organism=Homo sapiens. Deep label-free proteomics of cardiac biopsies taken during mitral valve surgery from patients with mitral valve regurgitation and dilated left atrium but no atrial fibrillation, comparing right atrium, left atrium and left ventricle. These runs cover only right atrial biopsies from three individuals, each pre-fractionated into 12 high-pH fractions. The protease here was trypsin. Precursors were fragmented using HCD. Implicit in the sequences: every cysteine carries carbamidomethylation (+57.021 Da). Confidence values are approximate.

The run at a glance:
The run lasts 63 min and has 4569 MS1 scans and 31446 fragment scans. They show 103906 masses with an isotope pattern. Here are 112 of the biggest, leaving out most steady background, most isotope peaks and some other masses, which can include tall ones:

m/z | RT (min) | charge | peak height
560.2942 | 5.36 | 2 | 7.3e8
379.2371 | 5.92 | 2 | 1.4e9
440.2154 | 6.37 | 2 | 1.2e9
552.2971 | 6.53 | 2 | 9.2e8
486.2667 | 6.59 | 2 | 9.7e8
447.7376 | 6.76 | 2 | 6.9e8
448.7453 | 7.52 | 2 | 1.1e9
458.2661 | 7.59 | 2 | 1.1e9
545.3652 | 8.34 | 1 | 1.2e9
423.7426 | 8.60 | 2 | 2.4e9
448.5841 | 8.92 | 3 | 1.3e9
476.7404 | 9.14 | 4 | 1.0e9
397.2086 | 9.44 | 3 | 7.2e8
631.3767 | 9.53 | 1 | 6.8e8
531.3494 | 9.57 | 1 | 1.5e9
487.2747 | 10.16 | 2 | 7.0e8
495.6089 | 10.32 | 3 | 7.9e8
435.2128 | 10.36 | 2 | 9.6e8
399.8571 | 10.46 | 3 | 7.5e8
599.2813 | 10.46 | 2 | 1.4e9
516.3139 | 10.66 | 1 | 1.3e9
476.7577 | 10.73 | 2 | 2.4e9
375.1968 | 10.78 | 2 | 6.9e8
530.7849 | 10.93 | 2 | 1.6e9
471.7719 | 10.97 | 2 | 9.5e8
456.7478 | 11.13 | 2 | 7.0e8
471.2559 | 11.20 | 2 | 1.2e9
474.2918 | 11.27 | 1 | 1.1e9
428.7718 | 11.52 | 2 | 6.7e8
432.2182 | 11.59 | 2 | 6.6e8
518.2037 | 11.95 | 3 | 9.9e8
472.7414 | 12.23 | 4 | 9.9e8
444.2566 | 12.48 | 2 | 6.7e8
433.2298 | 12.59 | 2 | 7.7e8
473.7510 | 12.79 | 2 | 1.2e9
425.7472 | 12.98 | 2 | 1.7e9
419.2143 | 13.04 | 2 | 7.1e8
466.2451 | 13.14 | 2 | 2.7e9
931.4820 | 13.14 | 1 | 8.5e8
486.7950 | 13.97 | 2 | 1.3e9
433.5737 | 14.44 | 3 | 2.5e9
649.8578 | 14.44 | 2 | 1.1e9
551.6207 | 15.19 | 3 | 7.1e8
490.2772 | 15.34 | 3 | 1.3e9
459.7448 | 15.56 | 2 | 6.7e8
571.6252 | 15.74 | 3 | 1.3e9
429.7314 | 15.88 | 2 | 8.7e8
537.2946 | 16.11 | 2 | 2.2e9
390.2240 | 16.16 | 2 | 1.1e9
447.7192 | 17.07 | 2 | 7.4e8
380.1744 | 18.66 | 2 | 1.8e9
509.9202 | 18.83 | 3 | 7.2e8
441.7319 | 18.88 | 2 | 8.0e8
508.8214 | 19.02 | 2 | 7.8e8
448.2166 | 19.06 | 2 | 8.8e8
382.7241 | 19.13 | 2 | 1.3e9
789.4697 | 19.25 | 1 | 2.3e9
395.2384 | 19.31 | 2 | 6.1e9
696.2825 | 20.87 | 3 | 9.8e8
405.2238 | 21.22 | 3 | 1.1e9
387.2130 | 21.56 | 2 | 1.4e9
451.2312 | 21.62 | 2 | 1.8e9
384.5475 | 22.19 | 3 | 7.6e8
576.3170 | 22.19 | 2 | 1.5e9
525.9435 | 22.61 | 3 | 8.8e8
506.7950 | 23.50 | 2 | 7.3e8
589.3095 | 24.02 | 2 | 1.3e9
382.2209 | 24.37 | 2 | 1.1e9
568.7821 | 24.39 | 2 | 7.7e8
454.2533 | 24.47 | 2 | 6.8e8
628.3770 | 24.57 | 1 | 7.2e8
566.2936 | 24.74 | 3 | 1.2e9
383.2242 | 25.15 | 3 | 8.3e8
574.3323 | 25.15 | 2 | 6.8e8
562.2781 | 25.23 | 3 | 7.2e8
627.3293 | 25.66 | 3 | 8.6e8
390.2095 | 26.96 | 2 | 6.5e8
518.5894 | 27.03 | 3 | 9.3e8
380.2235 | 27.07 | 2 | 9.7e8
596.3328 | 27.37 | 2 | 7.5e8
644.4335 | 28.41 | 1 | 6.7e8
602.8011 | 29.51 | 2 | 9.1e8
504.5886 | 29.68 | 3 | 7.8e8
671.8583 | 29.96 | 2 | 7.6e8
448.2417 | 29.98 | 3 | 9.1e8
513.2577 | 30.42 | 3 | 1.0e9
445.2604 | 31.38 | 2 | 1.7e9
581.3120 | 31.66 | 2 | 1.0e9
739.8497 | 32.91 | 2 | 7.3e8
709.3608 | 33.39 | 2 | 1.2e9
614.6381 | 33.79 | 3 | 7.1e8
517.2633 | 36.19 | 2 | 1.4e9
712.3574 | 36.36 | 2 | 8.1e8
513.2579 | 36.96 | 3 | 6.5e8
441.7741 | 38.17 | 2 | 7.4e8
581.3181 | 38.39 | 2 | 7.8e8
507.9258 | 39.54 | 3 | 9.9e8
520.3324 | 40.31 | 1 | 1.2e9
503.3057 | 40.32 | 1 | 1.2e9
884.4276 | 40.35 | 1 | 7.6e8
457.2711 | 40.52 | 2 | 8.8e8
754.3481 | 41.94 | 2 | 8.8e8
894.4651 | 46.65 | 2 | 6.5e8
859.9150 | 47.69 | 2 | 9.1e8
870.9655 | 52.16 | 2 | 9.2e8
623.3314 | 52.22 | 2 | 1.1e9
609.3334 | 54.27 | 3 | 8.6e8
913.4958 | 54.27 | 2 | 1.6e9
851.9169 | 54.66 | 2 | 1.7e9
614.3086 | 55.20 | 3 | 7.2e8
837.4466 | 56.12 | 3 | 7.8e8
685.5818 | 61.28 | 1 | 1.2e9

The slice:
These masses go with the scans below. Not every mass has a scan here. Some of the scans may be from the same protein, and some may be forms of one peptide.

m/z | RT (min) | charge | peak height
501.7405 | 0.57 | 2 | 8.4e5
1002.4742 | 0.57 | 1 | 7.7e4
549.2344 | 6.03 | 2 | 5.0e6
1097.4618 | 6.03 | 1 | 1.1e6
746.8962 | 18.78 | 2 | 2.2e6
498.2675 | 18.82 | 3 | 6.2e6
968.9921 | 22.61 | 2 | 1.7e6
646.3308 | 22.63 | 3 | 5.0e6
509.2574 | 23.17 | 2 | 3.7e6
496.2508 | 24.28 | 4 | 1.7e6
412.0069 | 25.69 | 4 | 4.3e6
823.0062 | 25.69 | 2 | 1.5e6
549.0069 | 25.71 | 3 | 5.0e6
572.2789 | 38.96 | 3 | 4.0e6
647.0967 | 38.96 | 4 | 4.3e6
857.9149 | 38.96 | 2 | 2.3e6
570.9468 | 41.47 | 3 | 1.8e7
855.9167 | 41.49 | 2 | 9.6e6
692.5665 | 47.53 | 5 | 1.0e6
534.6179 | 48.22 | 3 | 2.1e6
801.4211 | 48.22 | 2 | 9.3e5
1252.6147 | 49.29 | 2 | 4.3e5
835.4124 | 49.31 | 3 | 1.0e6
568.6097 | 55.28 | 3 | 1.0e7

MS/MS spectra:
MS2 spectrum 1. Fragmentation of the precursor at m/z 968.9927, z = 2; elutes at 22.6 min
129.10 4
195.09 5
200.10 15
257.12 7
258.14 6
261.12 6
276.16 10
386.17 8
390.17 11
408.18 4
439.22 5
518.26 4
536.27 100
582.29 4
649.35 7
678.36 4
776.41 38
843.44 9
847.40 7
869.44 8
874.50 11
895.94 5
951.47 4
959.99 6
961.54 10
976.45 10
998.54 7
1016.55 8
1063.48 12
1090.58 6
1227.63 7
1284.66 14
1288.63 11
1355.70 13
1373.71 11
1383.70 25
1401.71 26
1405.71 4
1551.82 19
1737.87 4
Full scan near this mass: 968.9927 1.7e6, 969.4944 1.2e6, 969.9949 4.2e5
Peptide: AQGEPVAGHESPKIPYEK
Confidence: 0.99
From: Protein transport protein Sec31A (SEC31A, O94979)
Peak assignments:
| m/z | ion |
|---|---|
| 129.10 | y1-H2O |
| 195.09 | int GH |
| 200.10 | b2 |
| 257.12 | b3 |
| 258.14 | y2-H2O |
| 261.12 | int PY |
| 276.16 | y2 |
| 386.17 | b4 |
| 390.17 | int PYE |
| 439.22 | y3 |
| 518.26 | y4-H2O |
| 536.27 | y4 |
| 582.29 | b6 |
| 649.35 | y5 |
| 678.36 | y12++ |
| 776.41 | y14++ |
| 847.40 | b9 |
| 869.44 | y16++ |
| 874.50 | y7 |
| 895.94 | b17++ |
| 959.99 | precursor-H2O++ |
| 961.54 | y8 |
| 976.45 | b10 |
| 1063.48 | b11 |
| 1090.58 | y9 |
| 1227.63 | y10 |
| 1284.66 | y11 |
| 1288.63 | b13 |
| 1355.70 | y12 |
| 1373.71 | a14 |
| 1383.70 | b14-H2O |
| 1401.71 | b14 |
| 1551.82 | y14 |
| 1737.87 | y16 |

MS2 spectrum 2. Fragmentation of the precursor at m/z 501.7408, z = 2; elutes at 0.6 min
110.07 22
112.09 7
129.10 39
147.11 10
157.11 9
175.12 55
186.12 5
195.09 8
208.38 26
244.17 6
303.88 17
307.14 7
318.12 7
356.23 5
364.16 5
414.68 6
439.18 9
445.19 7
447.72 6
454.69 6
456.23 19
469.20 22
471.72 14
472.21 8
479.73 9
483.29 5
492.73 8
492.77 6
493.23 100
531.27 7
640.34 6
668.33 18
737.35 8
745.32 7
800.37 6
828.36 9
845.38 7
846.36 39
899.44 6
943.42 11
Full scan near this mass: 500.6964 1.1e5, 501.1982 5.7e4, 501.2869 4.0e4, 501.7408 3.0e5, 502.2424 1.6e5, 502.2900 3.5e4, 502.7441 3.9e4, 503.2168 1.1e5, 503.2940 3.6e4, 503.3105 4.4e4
Peptide: RTICHCR
Confidence: 0.98
From: Vacuolar protein sorting-associated protein 37A (VPS37A, Q8NEZ2)
Peak assignments:
| m/z | ion |
|---|---|
| 110.07 | immonium H |
| 112.09 | immonium R-NH3 |
| 157.11 | y1-H2O |
| 175.12 | y1 |
| 318.12 | y2-NH3 |
| 414.68 | b6++ |
| 492.73 | precursor-H2O++ |
| 493.23 | precursor-NH3++ |
| 531.27 | b4 |
| 668.33 | b5 |
| 745.32 | y5 |
| 828.36 | b6 |
| 846.36 | y6 |

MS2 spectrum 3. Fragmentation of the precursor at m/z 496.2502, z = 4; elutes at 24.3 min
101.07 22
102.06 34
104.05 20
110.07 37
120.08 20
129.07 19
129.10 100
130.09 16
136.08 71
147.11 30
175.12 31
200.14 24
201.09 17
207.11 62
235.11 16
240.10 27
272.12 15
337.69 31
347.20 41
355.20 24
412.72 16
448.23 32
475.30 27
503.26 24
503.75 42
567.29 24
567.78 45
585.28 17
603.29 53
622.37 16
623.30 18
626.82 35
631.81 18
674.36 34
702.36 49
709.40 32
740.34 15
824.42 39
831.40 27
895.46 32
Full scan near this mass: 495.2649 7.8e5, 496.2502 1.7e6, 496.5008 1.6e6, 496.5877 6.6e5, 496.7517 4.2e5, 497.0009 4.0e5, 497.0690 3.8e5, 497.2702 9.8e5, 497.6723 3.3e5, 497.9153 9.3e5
Peptide: MVRESVEQQADSFKATR
Confidence: 0.99
From: Dynamin-like GTPase OPA1, mitochondrial (OPA1, O60313)
Peak assignments:
| m/z | ion |
|---|---|
| 101.07 | immonium Q |
| 102.06 | immonium E |
| 104.05 | immonium M |
| 120.08 | immonium F |
| 175.12 | y1 |
| 200.14 | int KA |
| 207.11 | int SF-CO |
| 235.11 | int SF |
| 347.20 | y3 |
| 355.20 | y6++ |
| 412.72 | y7++ |
| 448.23 | y8++ |
| 475.30 | y4 |
| 503.26 | y9-H2O++ |
| 503.75 | y9-NH3++ |
| 567.29 | y10-H2O++ |
| 567.78 | y10-NH3++ |
| 585.28 | b5-H2O |
| 603.29 | b5 |
| 622.37 | y5 |
| 631.81 | y11-H2O++ |
| 674.36 | a6 |
| 702.36 | b6 |
| 709.40 | y6 |
| 824.42 | y7 |
| 831.40 | b7 |
| 895.46 | y8 |

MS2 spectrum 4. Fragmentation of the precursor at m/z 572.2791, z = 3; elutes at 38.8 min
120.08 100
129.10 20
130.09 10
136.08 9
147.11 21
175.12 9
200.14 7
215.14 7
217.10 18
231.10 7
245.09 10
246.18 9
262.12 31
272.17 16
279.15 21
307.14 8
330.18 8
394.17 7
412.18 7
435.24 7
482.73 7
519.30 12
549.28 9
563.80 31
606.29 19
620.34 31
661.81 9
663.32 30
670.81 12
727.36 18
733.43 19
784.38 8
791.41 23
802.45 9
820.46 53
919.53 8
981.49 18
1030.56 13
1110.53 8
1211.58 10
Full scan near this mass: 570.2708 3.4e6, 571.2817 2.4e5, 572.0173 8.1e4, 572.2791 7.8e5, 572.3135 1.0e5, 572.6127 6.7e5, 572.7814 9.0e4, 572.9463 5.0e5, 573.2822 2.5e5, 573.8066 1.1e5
Peptide: FNLETEW(kyn)KNNYPR
Confidence: 0.90
From: Dynamin-like GTPase OPA1, mitochondrial (OPA1, O60313)
Peak assignments:
| m/z | ion |
|---|---|
| 120.08 | immonium F |
| 136.08 | immonium Y |
| 175.12 | y1 |
| 231.10 | int ET |
| 245.09 | b2-NH3 |
| 262.12 | b2 |
| 272.17 | y2 |
| 435.24 | y3 |
| 482.73 | y7-NH3++ |
| 549.28 | y4 |
| 606.29 | y9++ |
| 661.81 | y10-H2O++ |
| 663.32 | y5 |
| 670.81 | y10++ |
| 727.36 | y11++ |
| 784.38 | y12++ |
| 791.41 | y6 |
| 981.49 | y7 |
| 1110.53 | y8 |
| 1211.58 | y9 |

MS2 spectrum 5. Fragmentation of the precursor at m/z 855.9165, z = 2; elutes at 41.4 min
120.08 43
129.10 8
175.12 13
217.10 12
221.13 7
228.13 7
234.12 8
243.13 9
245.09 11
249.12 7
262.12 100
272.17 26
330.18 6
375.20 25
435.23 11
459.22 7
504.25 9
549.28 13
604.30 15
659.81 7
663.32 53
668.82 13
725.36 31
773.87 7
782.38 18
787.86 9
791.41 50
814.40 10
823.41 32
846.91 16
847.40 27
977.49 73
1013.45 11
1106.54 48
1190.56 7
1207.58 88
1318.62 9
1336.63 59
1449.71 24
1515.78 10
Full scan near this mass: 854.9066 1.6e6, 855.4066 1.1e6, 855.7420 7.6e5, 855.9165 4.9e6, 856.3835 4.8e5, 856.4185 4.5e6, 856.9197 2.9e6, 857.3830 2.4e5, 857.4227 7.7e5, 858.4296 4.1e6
Relative to scan 4, the neutral mass is about 4.00 Da lighter. Shared peaks include that scan's b2, y1, y2, y3, y4, y5 and y6. Shifted by that mass, divided by the ion's charge: scan 4's y7 to 977.49, y8 to 1106.54, y9 to 1207.58, y9++ to 604.30, y10++ to 668.82.
Peptide: FNLETEWKNNYPR
Confidence: 0.99
From: Dynamin-like GTPase OPA1, mitochondrial (OPA1, O60313)
Peak assignments:
| m/z | ion |
|---|---|
| 120.08 | immonium F |
| 175.12 | y1 |
| 228.13 | int NL |
| 234.12 | a2 |
| 243.13 | int LE |
| 245.09 | b2-NH3 |
| 262.12 | b2 |
| 272.17 | y2 |
| 375.20 | b3 |
| 435.23 | y3 |
| 504.25 | b4 |
| 549.28 | y4 |
| 604.30 | y9++ |
| 659.81 | y10-H2O++ |
| 663.32 | y5 |
| 668.82 | y10++ |
| 725.36 | y11++ |
| 773.87 | y12-NH3++ |
| 782.38 | y12++ |
| 791.41 | y6 |
| 846.91 | precursor-H2O++ |
| 847.40 | precursor-NH3++ |
| 977.49 | y7 |
| 1106.54 | y8 |
| 1190.56 | y9-NH3 |
| 1207.58 | y9 |
| 1318.62 | y10-H2O |
| 1336.63 | y10 |
| 1449.71 | y11 |

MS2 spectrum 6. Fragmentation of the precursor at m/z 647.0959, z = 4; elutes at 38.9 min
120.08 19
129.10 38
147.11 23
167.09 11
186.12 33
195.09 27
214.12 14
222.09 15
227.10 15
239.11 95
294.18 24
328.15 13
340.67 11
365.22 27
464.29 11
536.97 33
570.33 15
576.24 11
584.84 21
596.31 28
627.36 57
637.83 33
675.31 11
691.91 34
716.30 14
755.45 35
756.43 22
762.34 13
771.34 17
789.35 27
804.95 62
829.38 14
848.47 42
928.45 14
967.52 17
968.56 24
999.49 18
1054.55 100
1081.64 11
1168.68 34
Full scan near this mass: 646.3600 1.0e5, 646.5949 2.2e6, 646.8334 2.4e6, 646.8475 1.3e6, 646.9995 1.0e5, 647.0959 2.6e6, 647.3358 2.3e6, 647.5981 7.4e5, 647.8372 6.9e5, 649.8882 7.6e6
Peptide: NVKEGCTVSPETISLNVKGPGLQR isolated at M+2
Confidence: 0.99
From: Dynamin-like GTPase OPA1, mitochondrial (OPA1, O60313)
Peak assignments:
| m/z | ion |
|---|---|
| 186.12 | a2 |
| 214.12 | b2 |
| 227.10 | int PE |
| 328.15 | int PET |
| 536.97 | y15+++ |
| 570.33 | y5 |
| 584.84 | y11++ |
| 627.36 | y6 |
| 691.91 | y13++ |
| 755.45 | y7 |
| 756.43 | y14++ |
| 771.34 | b7-H2O |
| 789.35 | b7 |
| 804.95 | y15++ |
| 848.47 | y16++ |
| 968.56 | y9 |
| 1081.64 | y10 |
| 1168.68 | y11 |

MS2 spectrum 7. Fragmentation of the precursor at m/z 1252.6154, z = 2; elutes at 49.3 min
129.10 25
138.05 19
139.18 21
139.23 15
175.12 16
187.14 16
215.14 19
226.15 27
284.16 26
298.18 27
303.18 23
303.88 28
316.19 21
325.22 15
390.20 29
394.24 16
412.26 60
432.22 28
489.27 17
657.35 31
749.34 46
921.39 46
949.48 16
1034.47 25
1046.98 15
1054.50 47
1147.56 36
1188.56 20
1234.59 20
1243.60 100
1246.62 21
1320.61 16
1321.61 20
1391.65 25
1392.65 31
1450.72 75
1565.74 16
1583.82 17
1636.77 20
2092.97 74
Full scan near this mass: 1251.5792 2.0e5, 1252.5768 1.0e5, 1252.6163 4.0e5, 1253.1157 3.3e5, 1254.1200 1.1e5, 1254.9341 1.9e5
Peptide: KPSVPETEADGFVLLGDTTDEQR
Confidence: 0.99
From: UBAP1-MVB12-associated (UMA)-domain containing protein 1 (UMAD1, C9J7I0)
Peak assignments:
| m/z | ion |
|---|---|
| 175.12 | y1 |
| 226.15 | b2 |
| 284.16 | int PSV |
| 303.18 | y2 |
| 394.24 | b4-H2O |
| 412.26 | b4 |
| 432.22 | y3 |
| 749.34 | y6 |
| 921.39 | y8 |
| 1034.47 | y9 |
| 1046.98 | y19++ |
| 1054.50 | b10 |
| 1147.56 | y10 |
| 1188.56 | y22++ |
| 1243.60 | precursor-H2O++ |
| 1246.62 | y11 |
| 1450.72 | y13 |
| 1565.74 | y14 |
| 1583.82 | b15 |
| 1636.77 | y15 |
| 2092.97 | y19 |

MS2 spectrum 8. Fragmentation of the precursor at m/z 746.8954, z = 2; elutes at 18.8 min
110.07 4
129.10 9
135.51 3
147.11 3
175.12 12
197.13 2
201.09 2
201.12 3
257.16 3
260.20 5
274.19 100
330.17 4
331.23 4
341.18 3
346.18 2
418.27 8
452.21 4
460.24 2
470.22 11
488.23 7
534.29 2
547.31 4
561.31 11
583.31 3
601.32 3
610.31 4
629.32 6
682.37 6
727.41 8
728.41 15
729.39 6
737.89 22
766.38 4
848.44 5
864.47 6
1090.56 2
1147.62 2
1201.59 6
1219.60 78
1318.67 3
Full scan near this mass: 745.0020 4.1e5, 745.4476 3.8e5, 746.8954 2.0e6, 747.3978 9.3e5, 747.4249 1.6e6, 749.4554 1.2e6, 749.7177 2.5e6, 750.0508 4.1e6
Peptide: EIETRHPGLADVR
Confidence: 0.99
From: Molybdopterin synthase sulfur carrier subunit (MOCS2, O96033)
Peak assignments:
| m/z | ion |
|---|---|
| 110.07 | immonium H |
| 175.12 | y1 |
| 257.16 | y2-NH3 |
| 274.19 | y2 |
| 561.31 | y10++ |
| 610.31 | b11++ |
| 629.32 | b5 |
| 682.37 | y12++ |
| 727.41 | y7 |
| 737.89 | precursor-H2O++ |
| 766.38 | b6 |
| 864.47 | y8 |
| 1201.59 | b11-H2O |
| 1219.60 | b11 |
| 1318.67 | b12 |

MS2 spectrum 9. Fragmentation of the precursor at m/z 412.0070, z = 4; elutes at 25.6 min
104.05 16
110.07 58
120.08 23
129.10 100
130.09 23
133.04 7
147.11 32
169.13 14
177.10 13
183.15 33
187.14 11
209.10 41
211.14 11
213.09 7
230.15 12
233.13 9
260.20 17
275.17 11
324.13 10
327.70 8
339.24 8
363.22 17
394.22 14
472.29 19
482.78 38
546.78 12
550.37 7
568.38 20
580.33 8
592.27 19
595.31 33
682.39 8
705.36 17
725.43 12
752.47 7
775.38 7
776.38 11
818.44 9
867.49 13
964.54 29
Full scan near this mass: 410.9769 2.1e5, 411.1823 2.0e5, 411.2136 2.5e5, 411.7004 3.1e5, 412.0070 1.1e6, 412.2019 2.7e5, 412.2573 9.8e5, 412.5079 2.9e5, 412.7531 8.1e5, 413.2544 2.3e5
Peptide: ITKKPIPDEHLILK
Confidence: 0.99
From: Protein transport protein Sec31A (SEC31A, O94979)
Peak assignments:
| m/z | ion |
|---|---|
| 110.07 | immonium H |
| 129.10 | y1-H2O |
| 130.09 | y1-NH3 |
| 147.11 | y1 |
| 187.14 | y3++ |
| 260.20 | y2 |
| 339.24 | int KPI |
| 482.78 | y8++ |
| 550.37 | b5-H2O |
| 568.38 | b5 |
| 580.33 | b10++ |
| 592.27 | int PDEHL |
| 705.36 | int PDEHLI |
| 752.47 | y6 |
| 867.49 | y7 |
| 964.54 | y8 |

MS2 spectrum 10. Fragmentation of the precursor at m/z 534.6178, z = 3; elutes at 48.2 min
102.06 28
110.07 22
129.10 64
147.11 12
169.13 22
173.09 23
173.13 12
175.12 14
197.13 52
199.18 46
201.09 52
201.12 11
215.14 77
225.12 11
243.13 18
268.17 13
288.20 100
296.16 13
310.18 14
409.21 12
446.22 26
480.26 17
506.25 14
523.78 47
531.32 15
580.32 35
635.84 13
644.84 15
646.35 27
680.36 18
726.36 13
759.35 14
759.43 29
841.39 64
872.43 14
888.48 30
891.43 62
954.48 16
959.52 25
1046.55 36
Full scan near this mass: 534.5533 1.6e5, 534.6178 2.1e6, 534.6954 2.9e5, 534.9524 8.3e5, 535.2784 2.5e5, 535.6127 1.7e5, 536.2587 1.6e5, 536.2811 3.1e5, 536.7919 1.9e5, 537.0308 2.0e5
Peptide: ELAELSAELDKDLR
Confidence: 0.99
From: Vinexin (SORBS3, O60504)
Peak assignments:
| m/z | ion |
|---|---|
| 102.06 | a1 |
| 173.09 | int AE-CO |
| 173.13 | int LS-CO |
| 175.12 | y1 |
| 201.09 | int AE |
| 201.12 | int LS |
| 215.14 | a2 |
| 225.12 | b2-H2O |
| 243.13 | b2 |
| 288.20 | y2 |
| 296.16 | b3-H2O |
| 480.26 | y8++ |
| 523.78 | y9++ |
| 531.32 | y4 |
| 580.32 | y10++ |
| 635.84 | y11-H2O++ |
| 644.84 | y11++ |
| 646.35 | y5 |
| 680.36 | y12++ |
| 759.43 | y6 |
| 888.48 | y7 |
| 959.52 | y8 |
| 1046.55 | y9 |

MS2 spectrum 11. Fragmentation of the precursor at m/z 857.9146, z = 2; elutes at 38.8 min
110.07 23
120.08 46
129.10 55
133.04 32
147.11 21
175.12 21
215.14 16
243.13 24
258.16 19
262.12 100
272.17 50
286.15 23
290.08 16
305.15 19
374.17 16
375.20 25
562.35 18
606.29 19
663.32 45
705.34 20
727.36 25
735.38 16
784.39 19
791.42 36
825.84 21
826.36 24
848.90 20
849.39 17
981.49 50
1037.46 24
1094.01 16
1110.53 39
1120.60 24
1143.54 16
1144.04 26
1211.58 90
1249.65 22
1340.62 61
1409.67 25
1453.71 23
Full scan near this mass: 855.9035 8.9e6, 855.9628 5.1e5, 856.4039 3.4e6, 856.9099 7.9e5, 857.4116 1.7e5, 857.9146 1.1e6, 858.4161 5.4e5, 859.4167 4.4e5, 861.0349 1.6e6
The same neutral mass as scan 4, in a different charge state and at about the same time. Recurring here: that scan's y2, y5, y6, y7, y8, y9, y9++ and y11++.
Peptide: FNLETEW(kyn)KNNYPR
Confidence: 0.90
From: Dynamin-like GTPase OPA1, mitochondrial (OPA1, O60313)
Peak assignments:
| m/z | ion |
|---|---|
| 120.08 | immonium F |
| 175.12 | y1 |
| 215.14 | int LE-CO |
| 243.13 | int LE |
| 262.12 | b2 |
| 272.17 | y2 |
| 375.20 | b3 |
| 606.29 | y9++ |
| 663.32 | y5 |
| 727.36 | y11++ |
| 791.42 | y6 |
| 848.90 | precursor-H2O++ |
| 849.39 | precursor-NH3++ |
| 981.49 | y7 |
| 1110.53 | y8 |
| 1211.58 | y9 |
| 1340.62 | y10 |
| 1453.71 | y11 |

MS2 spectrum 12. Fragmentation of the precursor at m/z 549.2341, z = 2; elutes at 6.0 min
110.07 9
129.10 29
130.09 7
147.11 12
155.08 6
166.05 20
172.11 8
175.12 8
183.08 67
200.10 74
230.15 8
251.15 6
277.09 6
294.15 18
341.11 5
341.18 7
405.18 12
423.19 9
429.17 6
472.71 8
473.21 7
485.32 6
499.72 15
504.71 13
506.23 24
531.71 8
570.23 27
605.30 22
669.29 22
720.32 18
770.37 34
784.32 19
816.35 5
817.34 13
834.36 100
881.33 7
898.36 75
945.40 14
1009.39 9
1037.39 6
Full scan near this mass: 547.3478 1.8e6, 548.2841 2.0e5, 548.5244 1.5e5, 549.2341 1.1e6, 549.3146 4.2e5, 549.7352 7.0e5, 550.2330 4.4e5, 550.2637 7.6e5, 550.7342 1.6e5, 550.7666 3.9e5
Peptide: AQNDVM(ox)EM(ox)K
Confidence: 0.99
From: B-cell receptor-associated protein 29 (BCAP29, Q9UHQ4)
Peak assignments:
| m/z | ion |
|---|---|
| 129.10 | y1-H2O |
| 130.09 | y1-NH3 |
| 147.11 | y1 |
| 172.11 | a2 |
| 183.08 | b2-NH3 |
| 200.10 | b2 |
| 230.15 | y2-CH4SO |
| 277.09 | int M(ox)E |
| 294.15 | y2 |
| 405.18 | y3-H2O |
| 423.19 | y3 |
| 429.17 | b4 |
| 504.71 | y8-H2O++ |
| 506.23 | y4-CH4SO |
| 570.23 | y4 |
| 605.30 | y5-CH4SO |
| 669.29 | y5 |
| 720.32 | y6-CH4SO |
| 784.32 | y6 |
| 834.36 | y7-CH4SO |
| 898.36 | y7 |
| 1009.39 | y8-NH3 |

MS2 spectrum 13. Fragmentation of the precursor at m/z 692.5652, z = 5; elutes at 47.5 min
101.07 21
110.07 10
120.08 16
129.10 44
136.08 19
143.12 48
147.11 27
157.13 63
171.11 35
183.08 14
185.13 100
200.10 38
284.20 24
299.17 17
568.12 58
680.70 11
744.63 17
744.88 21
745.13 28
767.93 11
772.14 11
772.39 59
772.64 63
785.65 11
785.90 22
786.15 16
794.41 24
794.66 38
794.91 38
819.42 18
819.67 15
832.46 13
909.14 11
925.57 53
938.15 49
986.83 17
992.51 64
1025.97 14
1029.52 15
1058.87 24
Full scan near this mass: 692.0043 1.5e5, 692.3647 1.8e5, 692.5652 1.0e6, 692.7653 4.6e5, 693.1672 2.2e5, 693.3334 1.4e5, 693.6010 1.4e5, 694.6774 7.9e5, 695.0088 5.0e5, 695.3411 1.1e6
Peptide: IAVAQYSDDVKVESRFDEHQSKPEILNLVK isolated at M+1
Confidence: 0.90
From: Collagen alpha-3(VI) chain (COL6A3, P12111)
Peak assignments:
| m/z | ion |
|---|---|
| 101.07 | immonium Q |
| 110.07 | immonium H |
| 120.08 | immonium F |
| 129.10 | y1-H2O |
| 136.08 | immonium Y |
| 143.12 | int AV-CO |
| 147.11 | y1 |
| 157.13 | a2 |
| 171.11 | int AV |
| 185.13 | b2 |
| 200.10 | int AQ |
| 284.20 | b3 |
| 299.17 | int VAQ |
| 680.70 | y17+++ |
| 767.93 | y13++ |
| 832.46 | y21+++ |
| 909.14 | y23+++ |
| 925.57 | y8 |
| 938.15 | y24+++ |
| 992.51 | y25+++ |
| 1058.87 | y27+++ |

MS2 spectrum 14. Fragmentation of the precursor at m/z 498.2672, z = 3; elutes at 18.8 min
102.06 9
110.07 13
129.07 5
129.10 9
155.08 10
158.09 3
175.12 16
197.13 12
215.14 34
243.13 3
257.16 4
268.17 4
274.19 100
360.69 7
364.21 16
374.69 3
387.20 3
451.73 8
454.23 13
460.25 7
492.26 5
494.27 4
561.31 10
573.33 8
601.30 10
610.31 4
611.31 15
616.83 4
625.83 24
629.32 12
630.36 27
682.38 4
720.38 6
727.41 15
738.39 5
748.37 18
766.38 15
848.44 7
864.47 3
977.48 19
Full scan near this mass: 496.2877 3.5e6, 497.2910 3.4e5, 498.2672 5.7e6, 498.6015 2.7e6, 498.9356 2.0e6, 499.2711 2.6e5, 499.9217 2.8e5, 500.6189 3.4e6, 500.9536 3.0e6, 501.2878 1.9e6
Same neutral mass as scan 8, at another charge and at about the same time. The peaks in common include that scan's b6, b11++, y1, y2, y7, y8, y10++ and y12++.
Peptide: EIETRHPGLADVR
Confidence: 0.99
From: Molybdopterin synthase sulfur carrier subunit (MOCS2, O96033)
Peak assignments:
| m/z | ion |
|---|---|
| 102.06 | a1 |
| 110.07 | immonium H |
| 155.08 | int PG |
| 158.09 | y1-NH3 |
| 175.12 | y1 |
| 215.14 | a2 |
| 243.13 | b2 |
| 257.16 | y2-NH3 |
| 268.17 | int PGL |
| 274.19 | y2 |
| 364.21 | y7++ |
| 374.69 | b6-H2O++ |
| 387.20 | int ETR |
| 451.73 | b8-H2O++ |
| 454.23 | int PGLAD |
| 460.25 | y4 |
| 492.26 | precursor-H2O+++ |
| 561.31 | y10++ |
| 573.33 | y5 |
| 601.30 | b11-H2O++ |
| 610.31 | b11++ |
| 611.31 | b5-H2O |
| 616.83 | y11-H2O++ |
| 625.83 | y11++ |
| 629.32 | b5 |
| 630.36 | y6 |
| 682.38 | y12++ |
| 727.41 | y7 |
| 738.39 | a6 |
| 748.37 | b6-H2O |
| 766.38 | b6 |
| 864.47 | y8 |

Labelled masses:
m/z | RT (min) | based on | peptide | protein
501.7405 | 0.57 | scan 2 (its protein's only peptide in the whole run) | RTICHCR | VPS37A (rests on one peptide)
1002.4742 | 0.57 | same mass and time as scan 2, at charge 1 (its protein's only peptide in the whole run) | RTICHCR | VPS37A (rests on one peptide)
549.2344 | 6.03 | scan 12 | AQNDVM(ox)EM(ox)K | BCAP29
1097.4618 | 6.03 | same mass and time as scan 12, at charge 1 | AQNDVM(ox)EM(ox)K | BCAP29
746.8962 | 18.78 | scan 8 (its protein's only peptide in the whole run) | EIETRHPGLADVR | MOCS2 (rests on one peptide)
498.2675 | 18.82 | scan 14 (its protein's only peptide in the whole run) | EIETRHPGLADVR | MOCS2 (rests on one peptide)
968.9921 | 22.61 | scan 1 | AQGEPVAGHESPKIPYEK | SEC31A
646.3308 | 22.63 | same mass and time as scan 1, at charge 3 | AQGEPVAGHESPKIPYEK | SEC31A
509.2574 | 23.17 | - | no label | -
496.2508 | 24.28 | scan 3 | MVRESVEQQADSFKATR | OPA1
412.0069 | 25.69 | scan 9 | ITKKPIPDEHLILK | SEC31A
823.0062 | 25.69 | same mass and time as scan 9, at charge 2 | ITKKPIPDEHLILK | SEC31A
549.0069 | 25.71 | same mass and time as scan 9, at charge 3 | ITKKPIPDEHLILK | SEC31A
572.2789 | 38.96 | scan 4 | FNLETEW(kyn)KNNYPR | OPA1
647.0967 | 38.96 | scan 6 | NVKEGCTVSPETISLNVKGPGLQR isolated at M+2 | OPA1
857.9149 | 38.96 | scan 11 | FNLETEW(kyn)KNNYPR | OPA1
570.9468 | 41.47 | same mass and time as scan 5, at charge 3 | FNLETEWKNNYPR | OPA1
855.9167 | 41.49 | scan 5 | FNLETEWKNNYPR | OPA1
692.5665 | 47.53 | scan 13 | IAVAQYSDDVKVESRFDEHQSKPEILNLVK isolated at M+1 | COL6A3
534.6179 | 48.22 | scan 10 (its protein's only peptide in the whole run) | ELAELSAELDKDLR | SORBS3 (rests on one peptide)
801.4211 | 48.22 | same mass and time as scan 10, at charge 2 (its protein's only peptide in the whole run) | ELAELSAELDKDLR | SORBS3 (rests on one peptide)
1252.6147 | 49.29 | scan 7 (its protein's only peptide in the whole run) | KPSVPETEADGFVLLGDTTDEQR | UMAD1 (rests on one peptide)
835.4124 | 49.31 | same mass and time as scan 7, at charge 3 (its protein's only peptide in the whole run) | KPSVPETEADGFVLLGDTTDEQR | UMAD1 (rests on one peptide)
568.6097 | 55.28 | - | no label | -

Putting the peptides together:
- Scans 1 and 9: 2 peptides of Protein transport protein Sec31A (SEC31A, O94979). These scans cover residues 789-806 and 1107-1120 of its 1220 residues.
- Scans 3, 4, 5, 6 and 11: 3 peptides of Dynamin-like GTPase OPA1, mitochondrial (OPA1, O60313). These scans cover residues 370-393 and 555-584 of its 960 residues.